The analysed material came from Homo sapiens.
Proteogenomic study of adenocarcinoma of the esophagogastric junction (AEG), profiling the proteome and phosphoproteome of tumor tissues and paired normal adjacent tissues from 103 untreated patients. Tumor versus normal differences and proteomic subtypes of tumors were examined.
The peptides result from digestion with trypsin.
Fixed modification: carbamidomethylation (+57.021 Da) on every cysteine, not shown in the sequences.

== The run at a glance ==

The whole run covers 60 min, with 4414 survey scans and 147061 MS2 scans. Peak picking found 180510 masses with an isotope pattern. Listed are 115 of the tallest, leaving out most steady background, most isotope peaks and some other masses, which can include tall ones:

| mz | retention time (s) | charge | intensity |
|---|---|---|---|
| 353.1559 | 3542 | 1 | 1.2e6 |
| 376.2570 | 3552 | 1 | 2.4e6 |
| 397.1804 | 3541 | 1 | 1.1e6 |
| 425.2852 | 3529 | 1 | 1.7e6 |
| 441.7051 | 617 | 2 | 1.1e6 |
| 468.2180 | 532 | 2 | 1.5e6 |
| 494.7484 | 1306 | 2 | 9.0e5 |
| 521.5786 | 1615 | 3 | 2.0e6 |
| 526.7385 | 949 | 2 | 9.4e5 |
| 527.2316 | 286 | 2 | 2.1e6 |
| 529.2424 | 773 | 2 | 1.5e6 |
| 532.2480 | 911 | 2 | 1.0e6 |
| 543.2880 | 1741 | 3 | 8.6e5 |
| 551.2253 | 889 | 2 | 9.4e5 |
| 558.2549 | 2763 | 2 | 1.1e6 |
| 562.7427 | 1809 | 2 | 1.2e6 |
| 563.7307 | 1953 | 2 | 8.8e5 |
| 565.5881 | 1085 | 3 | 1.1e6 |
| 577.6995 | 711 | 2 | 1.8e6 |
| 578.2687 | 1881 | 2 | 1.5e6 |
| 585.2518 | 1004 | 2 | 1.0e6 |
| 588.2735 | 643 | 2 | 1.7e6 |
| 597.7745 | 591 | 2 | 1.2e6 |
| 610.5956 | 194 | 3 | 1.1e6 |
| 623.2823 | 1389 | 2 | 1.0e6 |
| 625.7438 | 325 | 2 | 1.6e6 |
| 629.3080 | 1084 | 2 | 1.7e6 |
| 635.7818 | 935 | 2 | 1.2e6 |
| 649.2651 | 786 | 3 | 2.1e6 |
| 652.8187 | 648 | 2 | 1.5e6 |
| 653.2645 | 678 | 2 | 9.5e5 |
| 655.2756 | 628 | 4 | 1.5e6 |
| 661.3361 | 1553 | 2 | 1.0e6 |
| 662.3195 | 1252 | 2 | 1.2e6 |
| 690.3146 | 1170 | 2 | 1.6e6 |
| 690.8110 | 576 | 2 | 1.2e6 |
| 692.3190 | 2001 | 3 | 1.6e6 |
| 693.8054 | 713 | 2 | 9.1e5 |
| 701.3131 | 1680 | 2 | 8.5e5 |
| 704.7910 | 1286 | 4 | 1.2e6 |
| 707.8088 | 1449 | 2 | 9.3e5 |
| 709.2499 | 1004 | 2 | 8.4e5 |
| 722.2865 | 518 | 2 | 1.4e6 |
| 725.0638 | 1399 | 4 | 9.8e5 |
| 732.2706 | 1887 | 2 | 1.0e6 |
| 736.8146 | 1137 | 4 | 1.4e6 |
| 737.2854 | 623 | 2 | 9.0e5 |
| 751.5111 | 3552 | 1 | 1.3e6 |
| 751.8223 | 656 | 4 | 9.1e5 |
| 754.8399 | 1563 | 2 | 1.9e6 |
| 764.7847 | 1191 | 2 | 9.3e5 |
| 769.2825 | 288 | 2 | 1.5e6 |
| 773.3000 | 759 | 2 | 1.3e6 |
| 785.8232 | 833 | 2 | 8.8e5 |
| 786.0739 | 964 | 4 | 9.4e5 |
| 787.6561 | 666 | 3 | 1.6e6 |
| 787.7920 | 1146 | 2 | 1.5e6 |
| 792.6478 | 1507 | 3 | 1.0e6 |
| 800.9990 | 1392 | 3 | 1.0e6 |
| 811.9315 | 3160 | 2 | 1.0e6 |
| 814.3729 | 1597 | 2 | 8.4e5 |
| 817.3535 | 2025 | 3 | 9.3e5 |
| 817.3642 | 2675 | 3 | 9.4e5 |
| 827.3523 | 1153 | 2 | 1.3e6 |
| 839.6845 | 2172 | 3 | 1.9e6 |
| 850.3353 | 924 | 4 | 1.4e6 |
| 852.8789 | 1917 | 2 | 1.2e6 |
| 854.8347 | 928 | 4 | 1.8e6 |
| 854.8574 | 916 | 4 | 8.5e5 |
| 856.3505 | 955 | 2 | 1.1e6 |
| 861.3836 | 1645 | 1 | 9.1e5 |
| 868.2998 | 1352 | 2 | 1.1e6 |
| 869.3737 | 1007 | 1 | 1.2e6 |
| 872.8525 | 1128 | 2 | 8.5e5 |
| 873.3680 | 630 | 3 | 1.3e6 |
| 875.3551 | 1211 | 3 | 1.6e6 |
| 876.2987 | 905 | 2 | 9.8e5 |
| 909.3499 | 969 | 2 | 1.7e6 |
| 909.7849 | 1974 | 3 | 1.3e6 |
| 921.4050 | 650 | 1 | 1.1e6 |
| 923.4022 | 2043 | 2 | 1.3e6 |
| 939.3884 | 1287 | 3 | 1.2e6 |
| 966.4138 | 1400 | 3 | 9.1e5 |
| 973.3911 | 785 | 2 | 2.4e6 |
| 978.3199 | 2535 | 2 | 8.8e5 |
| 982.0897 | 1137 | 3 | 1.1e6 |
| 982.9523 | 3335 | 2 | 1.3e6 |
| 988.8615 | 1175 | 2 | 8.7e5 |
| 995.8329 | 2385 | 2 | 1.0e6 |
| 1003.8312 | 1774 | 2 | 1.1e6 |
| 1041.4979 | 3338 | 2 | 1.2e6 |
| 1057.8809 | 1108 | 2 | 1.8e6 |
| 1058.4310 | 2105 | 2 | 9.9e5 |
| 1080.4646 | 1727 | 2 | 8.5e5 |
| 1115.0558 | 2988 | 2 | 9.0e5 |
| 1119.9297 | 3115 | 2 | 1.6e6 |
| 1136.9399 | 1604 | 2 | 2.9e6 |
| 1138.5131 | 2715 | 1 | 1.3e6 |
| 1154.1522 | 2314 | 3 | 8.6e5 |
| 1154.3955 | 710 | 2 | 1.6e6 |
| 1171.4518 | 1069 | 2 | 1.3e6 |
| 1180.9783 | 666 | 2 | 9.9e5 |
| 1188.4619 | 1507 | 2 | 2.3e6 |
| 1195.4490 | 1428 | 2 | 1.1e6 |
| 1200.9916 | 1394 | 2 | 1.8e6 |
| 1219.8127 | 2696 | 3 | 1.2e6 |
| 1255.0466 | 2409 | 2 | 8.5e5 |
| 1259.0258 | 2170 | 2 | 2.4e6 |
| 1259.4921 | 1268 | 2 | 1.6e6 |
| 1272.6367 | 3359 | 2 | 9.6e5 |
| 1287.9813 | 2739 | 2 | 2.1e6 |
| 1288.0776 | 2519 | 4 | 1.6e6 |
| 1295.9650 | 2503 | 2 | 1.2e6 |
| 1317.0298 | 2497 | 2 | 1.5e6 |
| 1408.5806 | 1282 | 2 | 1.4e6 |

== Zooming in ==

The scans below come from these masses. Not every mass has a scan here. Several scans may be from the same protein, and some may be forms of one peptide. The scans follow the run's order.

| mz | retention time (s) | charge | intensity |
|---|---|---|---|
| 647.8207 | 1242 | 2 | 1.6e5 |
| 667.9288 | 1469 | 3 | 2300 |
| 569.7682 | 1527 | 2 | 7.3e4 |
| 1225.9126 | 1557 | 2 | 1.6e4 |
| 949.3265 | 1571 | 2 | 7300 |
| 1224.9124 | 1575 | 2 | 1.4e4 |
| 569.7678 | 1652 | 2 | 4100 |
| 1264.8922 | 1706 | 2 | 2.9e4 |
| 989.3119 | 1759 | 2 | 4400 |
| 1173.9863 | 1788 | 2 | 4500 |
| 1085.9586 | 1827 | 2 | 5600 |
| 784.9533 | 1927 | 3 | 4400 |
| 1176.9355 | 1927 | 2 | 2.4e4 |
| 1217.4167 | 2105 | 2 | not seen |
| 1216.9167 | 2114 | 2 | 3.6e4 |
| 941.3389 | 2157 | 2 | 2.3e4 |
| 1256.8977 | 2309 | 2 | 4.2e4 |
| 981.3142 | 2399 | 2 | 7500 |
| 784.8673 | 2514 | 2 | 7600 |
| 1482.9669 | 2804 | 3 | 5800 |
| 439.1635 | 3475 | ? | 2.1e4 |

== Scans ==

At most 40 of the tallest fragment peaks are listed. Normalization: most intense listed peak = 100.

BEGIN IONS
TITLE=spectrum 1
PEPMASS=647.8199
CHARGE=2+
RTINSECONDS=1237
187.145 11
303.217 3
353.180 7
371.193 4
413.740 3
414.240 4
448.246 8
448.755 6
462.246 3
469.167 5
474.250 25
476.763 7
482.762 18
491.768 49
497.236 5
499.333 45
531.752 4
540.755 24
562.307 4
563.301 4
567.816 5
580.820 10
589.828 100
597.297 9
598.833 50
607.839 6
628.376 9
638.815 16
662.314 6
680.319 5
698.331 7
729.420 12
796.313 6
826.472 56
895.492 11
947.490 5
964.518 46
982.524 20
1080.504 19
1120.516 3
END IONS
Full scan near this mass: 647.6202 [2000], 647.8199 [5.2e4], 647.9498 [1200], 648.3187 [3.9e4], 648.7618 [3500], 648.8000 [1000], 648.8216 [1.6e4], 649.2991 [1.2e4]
Peptide matches:
1) TLSS[Phospho]PTEPVKR (prob. 0.99)
Peaks accounted for: 187.145 (a2); 371.193 (b4-H3PO4); 413.740 (y7 2+); 448.246 (y8-H3PO4 2+); 469.167 (b4); 491.768 (y9-H3PO4 2+); 497.236 (y8 2+); 499.333 (y4); 531.752 (y9-H2O 2+); 540.755 (y9 2+); 597.297 (y10 2+); 598.833 (parent-H3PO4 2+); 628.376 (y5); 638.815 (parent-H2O 2+); 698.331 (b7-H3PO4); 729.420 (y6); 796.313 (b7); 826.472 (y7); 895.492 (y8-H3PO4); 982.524 (y9-H3PO4); 1080.504 (y9); 1120.516 (b10)

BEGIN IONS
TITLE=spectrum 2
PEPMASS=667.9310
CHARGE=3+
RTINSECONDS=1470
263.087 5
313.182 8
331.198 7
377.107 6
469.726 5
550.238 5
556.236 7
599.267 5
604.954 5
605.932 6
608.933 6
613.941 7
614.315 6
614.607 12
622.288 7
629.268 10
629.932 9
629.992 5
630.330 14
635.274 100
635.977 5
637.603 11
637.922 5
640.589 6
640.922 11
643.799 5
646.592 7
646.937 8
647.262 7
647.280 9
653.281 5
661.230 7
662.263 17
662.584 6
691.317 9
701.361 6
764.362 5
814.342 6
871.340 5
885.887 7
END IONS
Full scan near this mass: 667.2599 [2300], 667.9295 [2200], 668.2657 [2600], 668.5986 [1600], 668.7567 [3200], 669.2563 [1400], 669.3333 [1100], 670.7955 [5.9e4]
Peptide matches:
1) M[Oxidation]NDFHIS[Phospho]DDEEKNPSK (prob. 0.50)
2) M[Oxidation]NDFHISDDEEKNPS[Phospho]K (prob. 0.10)
3) something unlisted (prob. 0.40)
Too few site-determining ions to place the modification firmly.
Fragments explained for the first candidate: 313.182 (y3-H2O); 331.198 (y3); 377.107 (b3); 622.288 (y11-H3PO4 2+); 635.274 (parent-H3PO4 3+); 661.230 (b5); 662.263 (parent-NH3 3+); 764.362 (y13-H3PO4 2+)

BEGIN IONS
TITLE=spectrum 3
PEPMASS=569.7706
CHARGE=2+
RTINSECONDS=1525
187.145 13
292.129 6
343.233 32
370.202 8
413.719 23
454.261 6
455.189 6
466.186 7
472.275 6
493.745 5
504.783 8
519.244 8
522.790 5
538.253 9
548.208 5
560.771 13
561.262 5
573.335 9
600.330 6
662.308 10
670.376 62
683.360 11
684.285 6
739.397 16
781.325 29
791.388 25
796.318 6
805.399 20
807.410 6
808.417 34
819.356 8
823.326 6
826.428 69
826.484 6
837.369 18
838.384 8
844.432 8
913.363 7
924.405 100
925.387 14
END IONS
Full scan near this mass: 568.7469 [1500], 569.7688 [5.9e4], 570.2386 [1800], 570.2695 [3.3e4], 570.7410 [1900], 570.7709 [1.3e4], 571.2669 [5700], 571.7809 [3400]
Against scan 1, the neutral mass is about 156.10 Da lighter. Shared peaks include that scan's b7. Moved by the same mass: scan 1's y4 to 343.233 (y3 here), y5 to 472.275 (y4 here), y6 to 573.335 (y5 here), y7 to 670.376 (y6 here), y9 to 924.405 (y8 here).
Peptide matches:
1) TLSS[Phospho]PTEPVK (prob. 0.99)
Peaks accounted for: 187.145 (a2); 343.233 (y3); 370.202 (y7-H3PO4 2+); 413.719 (y8-H3PO4 2+); 454.261 (y4-H2O); 472.275 (y4); 519.244 (y9 2+); 548.208 (b5-H2O); 560.771 (parent-H2O 2+); 561.262 (parent-NH3 2+); 573.335 (y5); 670.376 (y6); 739.397 (y7-H3PO4); 796.318 (b7); 819.356 (y7-H2O); 826.428 (y8-H3PO4); 837.369 (y7); 924.405 (y8)

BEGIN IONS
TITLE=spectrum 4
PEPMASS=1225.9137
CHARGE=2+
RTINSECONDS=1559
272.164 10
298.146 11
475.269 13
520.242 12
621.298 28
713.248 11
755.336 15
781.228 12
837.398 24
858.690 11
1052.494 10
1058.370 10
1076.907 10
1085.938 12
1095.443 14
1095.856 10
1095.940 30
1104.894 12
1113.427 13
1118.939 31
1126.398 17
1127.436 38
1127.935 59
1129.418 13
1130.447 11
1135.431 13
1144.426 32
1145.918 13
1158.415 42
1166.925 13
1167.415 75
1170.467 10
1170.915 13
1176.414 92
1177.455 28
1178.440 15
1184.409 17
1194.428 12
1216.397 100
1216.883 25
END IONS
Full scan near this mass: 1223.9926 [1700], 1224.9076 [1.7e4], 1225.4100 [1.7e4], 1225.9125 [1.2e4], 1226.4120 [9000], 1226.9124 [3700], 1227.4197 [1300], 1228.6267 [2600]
Peptide matches:
1) EEGRCSSS[Phospho]DDDT[Phospho]DVDM[Oxidation]EGLR selected as M+2 (prob. 0.15)
2) EEGRCS[Phospho]SSDDDT[Phospho]DVDM[Oxidation]EGLR selected as M+2 (prob. 0.15)
3) EEGRCSS[Phospho]SDDDT[Phospho]DVDM[Oxidation]EGLR selected as M+2 (prob. 0.10)
4) something unlisted (prob. 0.60)
Too few site-determining ions to place the modification firmly.
Fragments explained for the first candidate: 621.298 (y5); 1058.370 (y17-H2O 2+); 1095.856 (y18 2+); 1113.427 (y9-H2O); 1216.397 (parent-NH3 2+)

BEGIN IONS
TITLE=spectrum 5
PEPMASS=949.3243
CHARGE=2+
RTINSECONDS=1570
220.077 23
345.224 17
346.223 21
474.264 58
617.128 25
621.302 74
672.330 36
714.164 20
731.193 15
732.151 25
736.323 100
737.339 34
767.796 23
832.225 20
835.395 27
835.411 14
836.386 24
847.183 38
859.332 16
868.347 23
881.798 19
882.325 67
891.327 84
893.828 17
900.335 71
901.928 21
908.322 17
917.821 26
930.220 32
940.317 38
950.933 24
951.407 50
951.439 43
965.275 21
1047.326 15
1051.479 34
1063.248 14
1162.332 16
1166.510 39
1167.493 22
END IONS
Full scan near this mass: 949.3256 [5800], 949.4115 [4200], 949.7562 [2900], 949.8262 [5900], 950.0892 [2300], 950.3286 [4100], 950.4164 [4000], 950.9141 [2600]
Peptide matches:
1) CSSS[Phospho]DDDTDVDM[Oxidation]EGLR (prob. 0.50)
2) CS[Phospho]SSDDDTDVDM[Oxidation]EGLR (prob. 0.25)
3) CSS[Phospho]SDDDTDVDM[Oxidation]EGLR (prob. 0.25)
Too few site-determining ions to place the modification firmly.
Fragments explained for the first candidate: 220.077 (a2); 345.224 (y3); 474.264 (y4); 617.128 (b5); 621.302 (y5); 672.330 (y6-CH4SO); 732.151 (b6); 736.323 (y6); 835.395 (y7); 847.183 (b7); 900.335 (parent-H3PO4 2+); 930.220 (b8-H2O); 940.317 (parent-H2O 2+); 965.275 (b9-H3PO4); 1051.479 (y9); 1063.248 (b9); 1162.332 (b10); 1166.510 (y10)

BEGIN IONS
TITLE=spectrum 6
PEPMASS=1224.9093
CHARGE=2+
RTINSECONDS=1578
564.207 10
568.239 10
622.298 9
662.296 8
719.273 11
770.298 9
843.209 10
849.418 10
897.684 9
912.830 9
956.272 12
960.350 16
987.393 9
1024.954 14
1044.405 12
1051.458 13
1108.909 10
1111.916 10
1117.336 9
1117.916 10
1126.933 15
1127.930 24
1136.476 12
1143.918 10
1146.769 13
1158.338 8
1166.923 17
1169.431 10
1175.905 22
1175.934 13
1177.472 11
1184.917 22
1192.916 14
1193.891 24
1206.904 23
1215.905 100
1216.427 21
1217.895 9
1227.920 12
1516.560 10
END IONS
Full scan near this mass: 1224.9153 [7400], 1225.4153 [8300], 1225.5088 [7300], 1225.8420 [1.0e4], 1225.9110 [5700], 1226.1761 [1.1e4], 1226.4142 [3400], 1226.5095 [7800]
Peptide matches:
1) EEGRCSS[Phospho]S[Phospho]DDDTDVDM[Oxidation]EGLR (prob. 0.30)
2) EEGRCS[Phospho]SS[Phospho]DDDTDVDM[Oxidation]EGLR (prob. 0.10)
3) EEGRCSSS[Phospho]DDDT[Phospho]DVDM[Oxidation]EGLR (prob. 0.05)
4) EEGRCSS[Phospho]SDDDT[Phospho]DVDM[Oxidation]EGLR (prob. 0.05)
5) something unlisted (prob. 0.50)
Too few site-determining ions to place the modification firmly.
Fragments explained for the first candidate: 719.273 (b6); 1051.458 (y9); 1175.934 (parent-H3PO4 2+); 1192.916 (parent-CH4SO 2+); 1215.905 (parent-H2O 2+)

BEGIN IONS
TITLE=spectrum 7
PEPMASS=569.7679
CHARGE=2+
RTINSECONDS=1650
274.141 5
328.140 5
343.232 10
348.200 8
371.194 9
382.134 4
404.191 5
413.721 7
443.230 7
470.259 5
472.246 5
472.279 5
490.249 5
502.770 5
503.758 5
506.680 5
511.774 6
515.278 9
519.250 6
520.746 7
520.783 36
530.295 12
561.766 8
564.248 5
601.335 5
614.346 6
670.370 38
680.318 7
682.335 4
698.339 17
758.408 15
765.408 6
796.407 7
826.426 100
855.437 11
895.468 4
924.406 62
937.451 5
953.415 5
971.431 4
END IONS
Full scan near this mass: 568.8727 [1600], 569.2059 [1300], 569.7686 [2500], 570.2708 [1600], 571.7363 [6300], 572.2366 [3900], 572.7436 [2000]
The same precursor as scan 3, but 2 min later. Shared peaks include that scan's y3, y4, y6, y8 and y9 2+.
Peptide matches:
1) TLSS[Phospho]PTEPVK (prob. 0.50)
2) TLS[Phospho]SPTEPVK (prob. 0.50)
Too few site-determining ions to place the modification firmly.
Fragments explained for the first candidate: 343.232 (y3); 371.194 (b4-H3PO4); 413.721 (y8-H3PO4 2+); 470.259 (y9-H3PO4 2+); 472.279 (y4); 519.250 (y9 2+); 520.783 (parent-H3PO4 2+); 670.370 (y6); 698.339 (b7-H3PO4); 826.426 (y8-H3PO4); 924.406 (y8)

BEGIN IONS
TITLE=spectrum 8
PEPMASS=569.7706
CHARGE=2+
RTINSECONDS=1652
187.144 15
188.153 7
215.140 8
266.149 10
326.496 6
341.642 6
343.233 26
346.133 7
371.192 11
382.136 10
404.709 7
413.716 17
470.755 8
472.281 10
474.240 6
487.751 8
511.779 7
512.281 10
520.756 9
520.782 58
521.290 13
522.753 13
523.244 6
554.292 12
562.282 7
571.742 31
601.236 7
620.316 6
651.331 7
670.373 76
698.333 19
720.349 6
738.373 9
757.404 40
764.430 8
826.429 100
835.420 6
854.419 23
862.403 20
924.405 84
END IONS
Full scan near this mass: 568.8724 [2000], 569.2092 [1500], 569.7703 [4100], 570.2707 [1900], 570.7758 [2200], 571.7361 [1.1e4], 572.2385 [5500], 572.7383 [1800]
The same precursor as scan 3, but 2 min later. A modification may sit on another residue here, which would move the fragments between the two sites. The peaks in common include that scan's y3, y4, y6 and y8.
Peptide matches:
1) TLS[Phospho]SPTEPVK (prob. 0.90)
2) TLSS[Phospho]PTEPVK (prob. 0.05)
Too few site-determining ions to place the modification firmly.
Fragments explained for the first candidate: 187.144 (a2); 215.140 (b2); 343.233 (y3); 371.192 (b4-H3PO4); 382.136 (b3); 413.716 (y8-H3PO4 2+); 472.281 (y4); 520.782 (parent-H3PO4 2+); 670.373 (y6); 698.333 (b7-H3PO4); 757.404 (y7); 826.429 (y8-H3PO4); 924.405 (y8)

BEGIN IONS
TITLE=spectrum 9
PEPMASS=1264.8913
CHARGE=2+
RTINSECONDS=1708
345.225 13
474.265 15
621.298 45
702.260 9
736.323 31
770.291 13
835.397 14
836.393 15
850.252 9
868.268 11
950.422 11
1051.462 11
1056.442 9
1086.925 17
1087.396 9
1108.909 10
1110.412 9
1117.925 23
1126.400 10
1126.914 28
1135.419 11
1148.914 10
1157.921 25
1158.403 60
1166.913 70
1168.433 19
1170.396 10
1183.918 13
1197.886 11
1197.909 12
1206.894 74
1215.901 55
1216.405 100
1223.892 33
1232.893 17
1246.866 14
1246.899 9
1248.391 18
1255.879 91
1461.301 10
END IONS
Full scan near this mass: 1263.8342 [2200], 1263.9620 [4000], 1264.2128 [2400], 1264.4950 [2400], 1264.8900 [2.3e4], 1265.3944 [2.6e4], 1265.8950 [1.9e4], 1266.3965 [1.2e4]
Peptide matches: unassigned

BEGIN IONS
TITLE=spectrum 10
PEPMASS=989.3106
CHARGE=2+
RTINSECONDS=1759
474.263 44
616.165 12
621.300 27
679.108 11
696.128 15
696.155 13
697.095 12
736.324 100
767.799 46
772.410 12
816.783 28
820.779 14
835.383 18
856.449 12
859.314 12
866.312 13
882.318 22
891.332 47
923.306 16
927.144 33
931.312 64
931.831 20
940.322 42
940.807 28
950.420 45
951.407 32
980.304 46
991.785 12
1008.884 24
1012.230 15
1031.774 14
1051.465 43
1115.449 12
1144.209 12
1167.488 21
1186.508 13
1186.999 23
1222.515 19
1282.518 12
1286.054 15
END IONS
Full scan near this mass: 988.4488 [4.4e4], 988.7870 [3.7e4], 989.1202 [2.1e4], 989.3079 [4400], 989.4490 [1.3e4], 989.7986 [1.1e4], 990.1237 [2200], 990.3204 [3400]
Peptide matches:
1) CSS[Phospho]S[Phospho]DDDTDVDM[Oxidation]EGLR (prob. 0.60)
2) CS[Phospho]SS[Phospho]DDDTDVDM[Oxidation]EGLR (prob. 0.20)
3) CS[Phospho]S[Phospho]SDDDTDVDM[Oxidation]EGLR (prob. 0.15)
Too few site-determining ions to place the modification firmly.
Fragments explained for the first candidate: 474.263 (y4); 621.300 (y5); 697.095 (b5); 736.324 (y6); 816.783 (y14-H3PO4 2+); 835.383 (y7); 927.144 (b7); 940.322 (parent-H3PO4 2+); 950.420 (y8); 980.304 (parent-H2O 2+); 1051.465 (y9)

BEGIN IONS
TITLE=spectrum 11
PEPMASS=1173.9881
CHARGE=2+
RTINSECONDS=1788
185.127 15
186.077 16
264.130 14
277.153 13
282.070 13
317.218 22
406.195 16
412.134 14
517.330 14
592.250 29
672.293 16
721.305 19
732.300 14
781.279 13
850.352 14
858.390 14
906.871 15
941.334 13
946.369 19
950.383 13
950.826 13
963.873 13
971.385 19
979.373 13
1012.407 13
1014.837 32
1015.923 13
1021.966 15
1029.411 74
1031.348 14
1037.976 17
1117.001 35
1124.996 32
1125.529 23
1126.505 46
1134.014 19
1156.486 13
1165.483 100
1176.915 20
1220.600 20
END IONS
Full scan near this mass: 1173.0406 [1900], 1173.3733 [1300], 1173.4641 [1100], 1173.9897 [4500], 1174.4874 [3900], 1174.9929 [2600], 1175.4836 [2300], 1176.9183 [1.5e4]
Peptide matches:
1) EYIEHCNT[Phospho]PTTDSDSSIAVK (prob. 0.80)
2) something unlisted (prob. 0.20)
Peaks accounted for: 185.127 (internal-IA); 277.153 (internal-YI); 317.218 (y3); 406.195 (b3); 412.134 (internal-HCN); 517.330 (y5); 672.293 (b5); 906.871 (y16 2+); 946.369 (b7); 950.826 (b16-NH3 2+); 971.385 (y17 2+); 1029.411 (b8-H3PO4); 1124.996 (parent-H3PO4 2+); 1165.483 (parent-NH3 2+); 1220.600 (y12)

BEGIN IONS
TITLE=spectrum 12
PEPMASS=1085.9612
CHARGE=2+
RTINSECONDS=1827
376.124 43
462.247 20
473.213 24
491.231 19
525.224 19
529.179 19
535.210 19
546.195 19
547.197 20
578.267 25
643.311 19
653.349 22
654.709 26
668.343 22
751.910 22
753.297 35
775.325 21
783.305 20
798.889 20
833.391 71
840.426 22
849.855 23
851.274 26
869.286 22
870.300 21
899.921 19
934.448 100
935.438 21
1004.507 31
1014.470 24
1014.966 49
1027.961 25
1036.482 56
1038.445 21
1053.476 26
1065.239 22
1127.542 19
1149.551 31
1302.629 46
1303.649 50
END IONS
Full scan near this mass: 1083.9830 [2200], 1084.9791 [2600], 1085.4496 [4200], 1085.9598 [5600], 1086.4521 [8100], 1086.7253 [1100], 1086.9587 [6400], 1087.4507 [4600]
Peptide matches:
1) SQCTS[Phospho]PQPGTITPSASGCVR (prob. 0.85)
2) something unlisted (prob. 0.15)
Peaks accounted for: 376.124 (b3); 491.231 (y4); 546.195 (b5-H3PO4); 578.267 (y5); 643.311 (y13-NH3 2+); 798.889 (y16-H3PO4 2+); 833.391 (y8); 851.274 (b7-H2O); 869.286 (b7); 934.448 (y9); 1302.629 (y13)

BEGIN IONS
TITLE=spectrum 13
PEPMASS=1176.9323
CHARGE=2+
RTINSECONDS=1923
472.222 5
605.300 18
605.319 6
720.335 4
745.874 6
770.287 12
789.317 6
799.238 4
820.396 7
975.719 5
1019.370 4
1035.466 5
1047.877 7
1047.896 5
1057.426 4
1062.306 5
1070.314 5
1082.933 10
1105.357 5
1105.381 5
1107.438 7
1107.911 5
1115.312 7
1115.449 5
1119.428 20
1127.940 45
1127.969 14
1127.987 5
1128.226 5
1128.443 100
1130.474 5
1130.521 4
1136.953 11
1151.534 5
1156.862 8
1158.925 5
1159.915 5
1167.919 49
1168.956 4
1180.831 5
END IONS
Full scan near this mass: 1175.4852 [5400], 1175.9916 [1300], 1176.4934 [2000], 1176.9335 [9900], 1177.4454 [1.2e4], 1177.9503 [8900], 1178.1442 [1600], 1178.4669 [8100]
Peptide matches:
1) EEGRCS[Phospho]SSDDDTDVDMEGLR (prob. 0.50)
2) EEGRCSS[Phospho]SDDDTDVDMEGLR (prob. 0.20)
3) EEGRCSSS[Phospho]DDDTDVDMEGLR (prob. 0.15)
Too few site-determining ions to place the modification firmly.
Fragments explained for the first candidate: 472.222 (b4); 605.300 (y5); 720.335 (y6); 799.238 (b6); 1019.370 (y17 2+); 1035.466 (y9); 1047.896 (y18 2+); 1070.314 (b9-H2O); 1105.381 (b10-H3PO4); 1127.940 (parent-H3PO4 2+); 1167.919 (parent-H2O 2+)

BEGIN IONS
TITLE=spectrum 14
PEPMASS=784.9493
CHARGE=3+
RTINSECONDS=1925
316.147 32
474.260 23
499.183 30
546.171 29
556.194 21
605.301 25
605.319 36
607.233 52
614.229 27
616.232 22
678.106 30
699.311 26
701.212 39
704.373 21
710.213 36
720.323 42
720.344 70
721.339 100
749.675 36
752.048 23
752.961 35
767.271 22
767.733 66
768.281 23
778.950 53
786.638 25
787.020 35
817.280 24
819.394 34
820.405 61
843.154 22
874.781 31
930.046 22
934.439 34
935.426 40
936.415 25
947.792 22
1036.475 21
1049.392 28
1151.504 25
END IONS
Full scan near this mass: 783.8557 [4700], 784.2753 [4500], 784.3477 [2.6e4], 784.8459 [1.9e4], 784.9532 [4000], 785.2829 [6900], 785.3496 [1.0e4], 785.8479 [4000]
Peptide matches:
1) EEGRCS[Phospho]SSDDDTDVDMEGLR (prob. 0.30)
2) EEGRCSS[Phospho]SDDDTDVDMEGLR (prob. 0.25)
3) EEGRCSSS[Phospho]DDDTDVDMEGLR (prob. 0.25)
4) EEGRCSSSDDDT[Phospho]DVDMEGLR (prob. 0.05)
Too few site-determining ions to place the modification firmly.
Fragments explained for the first candidate: 316.147 (internal-TDV); 474.260 (y4); 605.301 (y5); 614.229 (b5-H2O); 701.212 (b12-H2O 2+); 710.213 (b12 2+); 720.344 (y6); 767.733 (b13 2+); 768.281 (b14-H3PO4 2+); 778.950 (parent-H2O 3+); 817.280 (b14 2+); 819.394 (y7); 874.781 (b15 2+); 934.439 (y8)

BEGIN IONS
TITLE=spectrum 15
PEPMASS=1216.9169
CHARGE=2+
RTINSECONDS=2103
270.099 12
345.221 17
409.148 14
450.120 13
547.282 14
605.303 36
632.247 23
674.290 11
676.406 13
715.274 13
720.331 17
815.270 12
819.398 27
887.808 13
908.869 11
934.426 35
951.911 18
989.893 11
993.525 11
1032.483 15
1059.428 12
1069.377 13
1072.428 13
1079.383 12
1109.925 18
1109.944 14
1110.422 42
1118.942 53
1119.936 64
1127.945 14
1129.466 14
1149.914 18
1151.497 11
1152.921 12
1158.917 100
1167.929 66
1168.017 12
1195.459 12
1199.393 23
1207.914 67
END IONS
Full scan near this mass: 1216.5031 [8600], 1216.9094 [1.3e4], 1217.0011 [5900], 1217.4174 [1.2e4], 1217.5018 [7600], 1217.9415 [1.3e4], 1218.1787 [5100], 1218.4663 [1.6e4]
Peptide matches:
1) EEGRCSSS[Phospho]DDDT[Phospho]DVDMEGLR (prob. 0.30)
2) EEGRCS[Phospho]SSDDDT[Phospho]DVDMEGLR (prob. 0.25)
3) EEGRCSS[Phospho]SDDDT[Phospho]DVDMEGLR (prob. 0.20)
4) EEGRCS[Phospho]SS[Phospho]DDDTDVDMEGLR (prob. 0.05)
5) something unlisted (prob. 0.20)
Too few site-determining ions to place the modification firmly.
Fragments explained for the first candidate: 345.221 (y3); 605.303 (y5); 632.247 (b5); 720.331 (y6); 819.398 (y7); 934.426 (y8); 1167.929 (parent-H3PO4 2+); 1207.914 (parent-H2O 2+)

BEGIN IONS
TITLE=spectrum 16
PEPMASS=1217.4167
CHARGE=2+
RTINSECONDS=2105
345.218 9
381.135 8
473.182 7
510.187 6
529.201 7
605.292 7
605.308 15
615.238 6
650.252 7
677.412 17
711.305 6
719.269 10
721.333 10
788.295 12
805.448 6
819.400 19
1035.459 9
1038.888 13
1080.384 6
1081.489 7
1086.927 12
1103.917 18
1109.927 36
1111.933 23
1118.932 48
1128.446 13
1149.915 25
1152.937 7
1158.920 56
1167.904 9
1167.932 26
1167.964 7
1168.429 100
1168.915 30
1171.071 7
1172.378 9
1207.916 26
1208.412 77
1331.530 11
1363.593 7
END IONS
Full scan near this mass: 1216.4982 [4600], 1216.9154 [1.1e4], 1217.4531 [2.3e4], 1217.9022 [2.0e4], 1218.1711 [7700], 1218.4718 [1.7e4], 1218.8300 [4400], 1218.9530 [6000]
Peptide matches:
1) EEGRCSS[Phospho]S[Phospho]DDDTDVDMEGLR selected as M+1 (prob. 0.40)
2) EEGRCSSS[Phospho]DDDT[Phospho]DVDMEGLR selected as M+1 (prob. 0.20)
3) EEGRCSS[Phospho]SDDDT[Phospho]DVDMEGLR selected as M+1 (prob. 0.15)
4) something unlisted (prob. 0.25)
Too few site-determining ions to place the modification firmly.
Fragments explained for the first candidate: 345.218 (y3); 605.308 (y5); 719.269 (b6); 788.295 (b7-H3PO4); 819.400 (y7); 1035.459 (y9); 1038.888 (y18-H3PO4 2+); 1167.932 (parent-H3PO4 2+); 1168.429 (parent-H3PO4 2+ iso1); 1207.916 (parent-H2O 2+); 1208.412 (parent-NH3 2+)

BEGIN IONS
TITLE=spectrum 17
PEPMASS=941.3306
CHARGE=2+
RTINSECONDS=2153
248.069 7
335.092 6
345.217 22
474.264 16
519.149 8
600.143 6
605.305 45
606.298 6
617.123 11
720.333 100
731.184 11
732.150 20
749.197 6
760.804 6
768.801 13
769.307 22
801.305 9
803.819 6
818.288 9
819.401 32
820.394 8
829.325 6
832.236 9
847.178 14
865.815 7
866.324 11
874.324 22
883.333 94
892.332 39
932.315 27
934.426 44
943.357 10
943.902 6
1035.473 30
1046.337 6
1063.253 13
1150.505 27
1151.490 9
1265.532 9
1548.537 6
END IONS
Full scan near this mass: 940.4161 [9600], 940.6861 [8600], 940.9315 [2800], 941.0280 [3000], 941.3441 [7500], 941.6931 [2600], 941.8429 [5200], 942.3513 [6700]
Peptide matches:
1) CSSS[Phospho]DDDTDVDMEGLR (prob. 0.60)
2) CSS[Phospho]SDDDTDVDMEGLR (prob. 0.35)
Too few site-determining ions to place the modification firmly.
Fragments explained for the first candidate: 248.069 (b2); 474.264 (y4); 519.149 (b5-H3PO4); 605.305 (y5); 617.123 (b5); 720.333 (y6); 732.150 (b6); 749.197 (b7-H3PO4); 768.801 (y14-H3PO4 2+); 769.307 (y14-H3PO4 2+ iso1); 819.401 (y7); 847.178 (b7); 892.332 (parent-H3PO4 2+); 932.315 (parent-H2O 2+); 934.426 (y8); 1035.473 (y9); 1063.253 (b9); 1150.505 (y10); 1265.532 (y11)

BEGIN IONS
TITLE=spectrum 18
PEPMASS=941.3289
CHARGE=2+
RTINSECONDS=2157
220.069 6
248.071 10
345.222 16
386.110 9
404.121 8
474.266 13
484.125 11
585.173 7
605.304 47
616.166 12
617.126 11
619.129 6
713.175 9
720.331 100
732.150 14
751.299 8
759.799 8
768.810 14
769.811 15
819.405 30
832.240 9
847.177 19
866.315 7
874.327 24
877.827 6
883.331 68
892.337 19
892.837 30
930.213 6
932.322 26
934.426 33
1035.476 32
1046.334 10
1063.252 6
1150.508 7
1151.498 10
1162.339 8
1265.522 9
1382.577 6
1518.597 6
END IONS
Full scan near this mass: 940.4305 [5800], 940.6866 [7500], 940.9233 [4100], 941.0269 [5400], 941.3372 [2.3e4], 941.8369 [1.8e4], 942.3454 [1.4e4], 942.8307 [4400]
Peptide matches:
1) CSSS[Phospho]DDDTDVDMEGLR (prob. 0.60)
2) CSS[Phospho]SDDDTDVDMEGLR (prob. 0.35)
Too few site-determining ions to place the modification firmly.
Fragments explained for the first candidate: 248.071 (b2); 345.222 (y3); 404.121 (b4-H3PO4); 474.266 (y4); 605.304 (y5); 617.126 (b5); 720.331 (y6); 732.150 (b6); 768.810 (y14-H3PO4 2+); 819.405 (y7); 847.177 (b7); 892.337 (parent-H3PO4 2+); 892.837 (parent-H3PO4 2+ iso1); 930.213 (b8-H2O); 932.322 (parent-H2O 2+); 934.426 (y8); 1035.476 (y9); 1063.252 (b9); 1150.508 (y10); 1265.522 (y11)

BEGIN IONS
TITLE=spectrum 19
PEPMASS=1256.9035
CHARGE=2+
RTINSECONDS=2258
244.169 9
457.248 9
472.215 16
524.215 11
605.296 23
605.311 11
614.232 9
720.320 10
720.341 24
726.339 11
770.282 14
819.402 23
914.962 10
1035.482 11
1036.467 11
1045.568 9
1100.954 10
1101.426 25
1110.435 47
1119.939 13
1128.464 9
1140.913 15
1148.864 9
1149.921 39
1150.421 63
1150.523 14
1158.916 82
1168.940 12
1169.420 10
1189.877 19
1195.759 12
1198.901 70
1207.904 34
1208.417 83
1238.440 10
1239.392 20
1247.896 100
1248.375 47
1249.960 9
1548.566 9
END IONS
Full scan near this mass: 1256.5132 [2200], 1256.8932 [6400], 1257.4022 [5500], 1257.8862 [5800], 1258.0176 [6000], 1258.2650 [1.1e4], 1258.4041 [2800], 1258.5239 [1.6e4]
Peptide matches:
1) EEGRCS[Phospho]S[Phospho]S[Phospho]DDDTDVDMEGLR (prob. 0.65)
2) something unlisted (prob. 0.35)
Peaks accounted for: 457.248 (y4-NH3); 472.215 (b4); 605.311 (y5); 614.232 (b5-H2O); 720.341 (y6); 819.402 (y7); 1035.482 (y9); 1150.523 (y10); 1207.904 (parent-H3PO4 2+); 1247.896 (parent-H2O 2+); 1248.375 (parent-NH3 2+)

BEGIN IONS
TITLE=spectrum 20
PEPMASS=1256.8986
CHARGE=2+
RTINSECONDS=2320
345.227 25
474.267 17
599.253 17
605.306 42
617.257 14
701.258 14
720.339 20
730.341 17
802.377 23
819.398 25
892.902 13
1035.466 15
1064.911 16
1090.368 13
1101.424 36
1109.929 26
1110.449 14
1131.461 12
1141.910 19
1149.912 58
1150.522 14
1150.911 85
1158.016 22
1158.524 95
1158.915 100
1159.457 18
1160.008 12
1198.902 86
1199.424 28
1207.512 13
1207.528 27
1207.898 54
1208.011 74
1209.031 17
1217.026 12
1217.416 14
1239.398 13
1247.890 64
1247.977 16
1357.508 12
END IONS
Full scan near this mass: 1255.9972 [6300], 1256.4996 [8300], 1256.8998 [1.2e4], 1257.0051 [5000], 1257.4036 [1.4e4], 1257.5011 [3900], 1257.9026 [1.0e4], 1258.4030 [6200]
Peptide matches:
1) EEGRCS[Phospho]S[Phospho]S[Phospho]DDDTDVDMEGLR (prob. 0.55)
2) something unlisted (prob. 0.45)
Peaks accounted for: 345.227 (y3); 474.267 (y4); 605.306 (y5); 701.258 (b6-H3PO4); 720.339 (y6); 802.377 (y7-NH3); 819.398 (y7); 1035.466 (y9); 1150.522 (y10); 1207.898 (parent-H3PO4 2+); 1247.890 (parent-H2O 2+)

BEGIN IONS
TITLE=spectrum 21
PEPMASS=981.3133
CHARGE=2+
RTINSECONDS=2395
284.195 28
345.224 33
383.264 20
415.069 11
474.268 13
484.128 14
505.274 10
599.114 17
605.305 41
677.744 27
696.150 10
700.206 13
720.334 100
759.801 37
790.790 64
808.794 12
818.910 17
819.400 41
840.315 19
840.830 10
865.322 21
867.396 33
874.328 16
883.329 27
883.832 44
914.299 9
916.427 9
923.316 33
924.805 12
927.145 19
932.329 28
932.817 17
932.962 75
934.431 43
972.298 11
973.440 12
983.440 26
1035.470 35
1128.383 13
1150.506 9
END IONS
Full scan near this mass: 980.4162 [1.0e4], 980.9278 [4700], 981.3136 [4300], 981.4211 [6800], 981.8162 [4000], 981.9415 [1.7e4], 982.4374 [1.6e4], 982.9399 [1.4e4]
Peptide matches:
1) CSS[Phospho]S[Phospho]DDDTDVDMEGLR (prob. 0.75)
2) CS[Phospho]SS[Phospho]DDDTDVDMEGLR (prob. 0.20)
3) CS[Phospho]S[Phospho]SDDDTDVDMEGLR (prob. 0.05)
Too few site-determining ions to place the modification firmly.
Fragments explained for the first candidate: 345.224 (y3); 415.069 (b3); 474.268 (y4); 599.114 (b5-H3PO4); 605.305 (y5); 720.334 (y6); 808.794 (y14-H3PO4 2+); 819.400 (y7); 916.427 (y8-H2O); 927.145 (b7); 932.329 (parent-H3PO4 2+); 934.431 (y8); 972.298 (parent-H2O 2+); 1035.470 (y9); 1150.506 (y10)

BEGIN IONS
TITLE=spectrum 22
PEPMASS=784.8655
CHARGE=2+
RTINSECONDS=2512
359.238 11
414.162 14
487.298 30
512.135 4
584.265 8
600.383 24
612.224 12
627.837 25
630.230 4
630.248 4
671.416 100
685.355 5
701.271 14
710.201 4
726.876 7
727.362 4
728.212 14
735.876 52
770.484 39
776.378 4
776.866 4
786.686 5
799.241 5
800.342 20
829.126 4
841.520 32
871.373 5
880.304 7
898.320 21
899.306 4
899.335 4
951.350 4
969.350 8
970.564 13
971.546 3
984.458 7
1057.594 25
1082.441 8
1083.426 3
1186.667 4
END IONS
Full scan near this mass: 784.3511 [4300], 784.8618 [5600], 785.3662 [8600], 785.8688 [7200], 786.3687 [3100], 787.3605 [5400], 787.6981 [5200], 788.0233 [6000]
Peptide matches:
1) TDS[Phospho]QSEAVAIQAIR (prob. 0.90)
2) T[Phospho]DSQSEAVAIQAIR (prob. 0.10)
Too few site-determining ions to place the modification firmly.
Fragments explained for the first candidate: 359.238 (y3); 414.162 (b4-H3PO4); 487.298 (y4); 512.135 (b4); 600.383 (y5); 627.837 (y12-H3PO4 2+); 630.230 (b6-H3PO4); 671.416 (y6); 685.355 (y13-H3PO4 2+); 701.271 (b7-H3PO4); 710.201 (b6-H2O); 728.212 (b6); 735.876 (parent-H3PO4 2+); 770.484 (y7); 799.241 (b7); 800.342 (b8-H3PO4); 841.520 (y8); 871.373 (b9-H3PO4); 880.304 (b8-H2O); 898.320 (b8); 951.350 (b9-H2O); 969.350 (b9); 970.564 (y9); 984.458 (b10-H3PO4); 1057.594 (y10); 1082.441 (b10)

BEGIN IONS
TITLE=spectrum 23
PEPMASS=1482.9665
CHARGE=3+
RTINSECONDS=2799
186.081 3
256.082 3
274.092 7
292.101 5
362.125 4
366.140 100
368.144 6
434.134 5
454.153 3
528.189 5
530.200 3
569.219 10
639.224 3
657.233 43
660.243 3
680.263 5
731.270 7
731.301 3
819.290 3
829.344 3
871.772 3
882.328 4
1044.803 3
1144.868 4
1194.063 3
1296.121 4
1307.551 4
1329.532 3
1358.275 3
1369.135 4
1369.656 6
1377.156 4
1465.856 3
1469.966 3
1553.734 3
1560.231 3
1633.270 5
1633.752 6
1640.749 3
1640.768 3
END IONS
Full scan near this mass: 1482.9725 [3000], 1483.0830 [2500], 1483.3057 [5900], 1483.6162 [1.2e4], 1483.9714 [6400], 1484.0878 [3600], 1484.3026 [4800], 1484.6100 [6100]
Peptide matches: not identified

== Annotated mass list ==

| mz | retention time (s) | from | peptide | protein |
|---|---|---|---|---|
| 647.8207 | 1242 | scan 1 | TLSS[Phospho]PTEPVKR | PSMB10 |
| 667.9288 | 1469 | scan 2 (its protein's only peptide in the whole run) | M[Oxidation]NDFHIS[Phospho]DDEEKNPSK (only a guess) | MAP9, if the peptide is right (rests on one peptide) |
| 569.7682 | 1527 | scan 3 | TLSS[Phospho]PTEPVK | PSMB10 |
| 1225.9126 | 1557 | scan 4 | EEGRCSSS[Phospho]DDDT[Phospho]DVDM[Oxidation]EGLR selected as M+2 (only a guess) | PBXIP1, if the peptide is right |
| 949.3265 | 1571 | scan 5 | CSSS[Phospho]DDDTDVDM[Oxidation]EGLR (site uncertain) | PBXIP1 |
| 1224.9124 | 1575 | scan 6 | EEGRCSS[Phospho]S[Phospho]DDDTDVDM[Oxidation]EGLR (only a guess) | PBXIP1, if the peptide is right |
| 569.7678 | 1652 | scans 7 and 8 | TLS[Phospho]SPTEPVK (site uncertain) | PSMB10 |
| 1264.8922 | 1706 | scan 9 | unknown | - |
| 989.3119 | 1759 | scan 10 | CSS[Phospho]S[Phospho]DDDTDVDM[Oxidation]EGLR (site uncertain) | PBXIP1 |
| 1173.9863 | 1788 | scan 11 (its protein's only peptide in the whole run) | EYIEHCNT[Phospho]PTTDSDSSIAVK (uncertain) | DNAAF2, if the peptide is right (rests on one peptide) |
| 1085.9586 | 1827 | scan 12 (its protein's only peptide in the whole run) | SQCTS[Phospho]PQPGTITPSASGCVR | STOX2 (rests on one peptide) |
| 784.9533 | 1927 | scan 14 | EEGRCS[Phospho]SSDDDTDVDMEGLR (site uncertain) | PBXIP1 |
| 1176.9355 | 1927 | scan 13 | EEGRCS[Phospho]SSDDDTDVDMEGLR (site uncertain) | PBXIP1 |
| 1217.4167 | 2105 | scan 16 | EEGRCSS[Phospho]S[Phospho]DDDTDVDMEGLR selected as M+1 (only a guess) | PBXIP1, if the peptide is right |
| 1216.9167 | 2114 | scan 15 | EEGRCSSS[Phospho]DDDT[Phospho]DVDMEGLR (only a guess) | PBXIP1, if the peptide is right |
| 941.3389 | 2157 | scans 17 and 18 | CSSS[Phospho]DDDTDVDMEGLR (site uncertain) | PBXIP1 |
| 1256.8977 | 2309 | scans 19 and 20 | EEGRCS[Phospho]S[Phospho]S[Phospho]DDDTDVDMEGLR (uncertain) | PBXIP1, if the peptide is right |
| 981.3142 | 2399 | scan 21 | CSS[Phospho]S[Phospho]DDDTDVDMEGLR (site uncertain) | PBXIP1 |
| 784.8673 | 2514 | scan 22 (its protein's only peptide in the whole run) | TDS[Phospho]QSEAVAIQAIR (site uncertain) | AGAP2 (rests on one peptide) |
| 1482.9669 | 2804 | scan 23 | unknown | - |
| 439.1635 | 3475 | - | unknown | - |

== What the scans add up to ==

- Scans 1, 3, 7 and 8: 2 peptides of Proteasome subunit beta type-10 (PSMB10, P40306). These scans cover residues 227-237 of its 273 residues.
- Scans 5, 10, 13, 14, 17, 18 and 21: 2 peptides of Pre-B-cell leukemia transcription factor-interacting protein 1 (PBXIP1, Q96AQ6). These scans cover residues 141-160 of its 731 residues. Scans 4, 6, 15, 16, 19 and 20 may belong here too.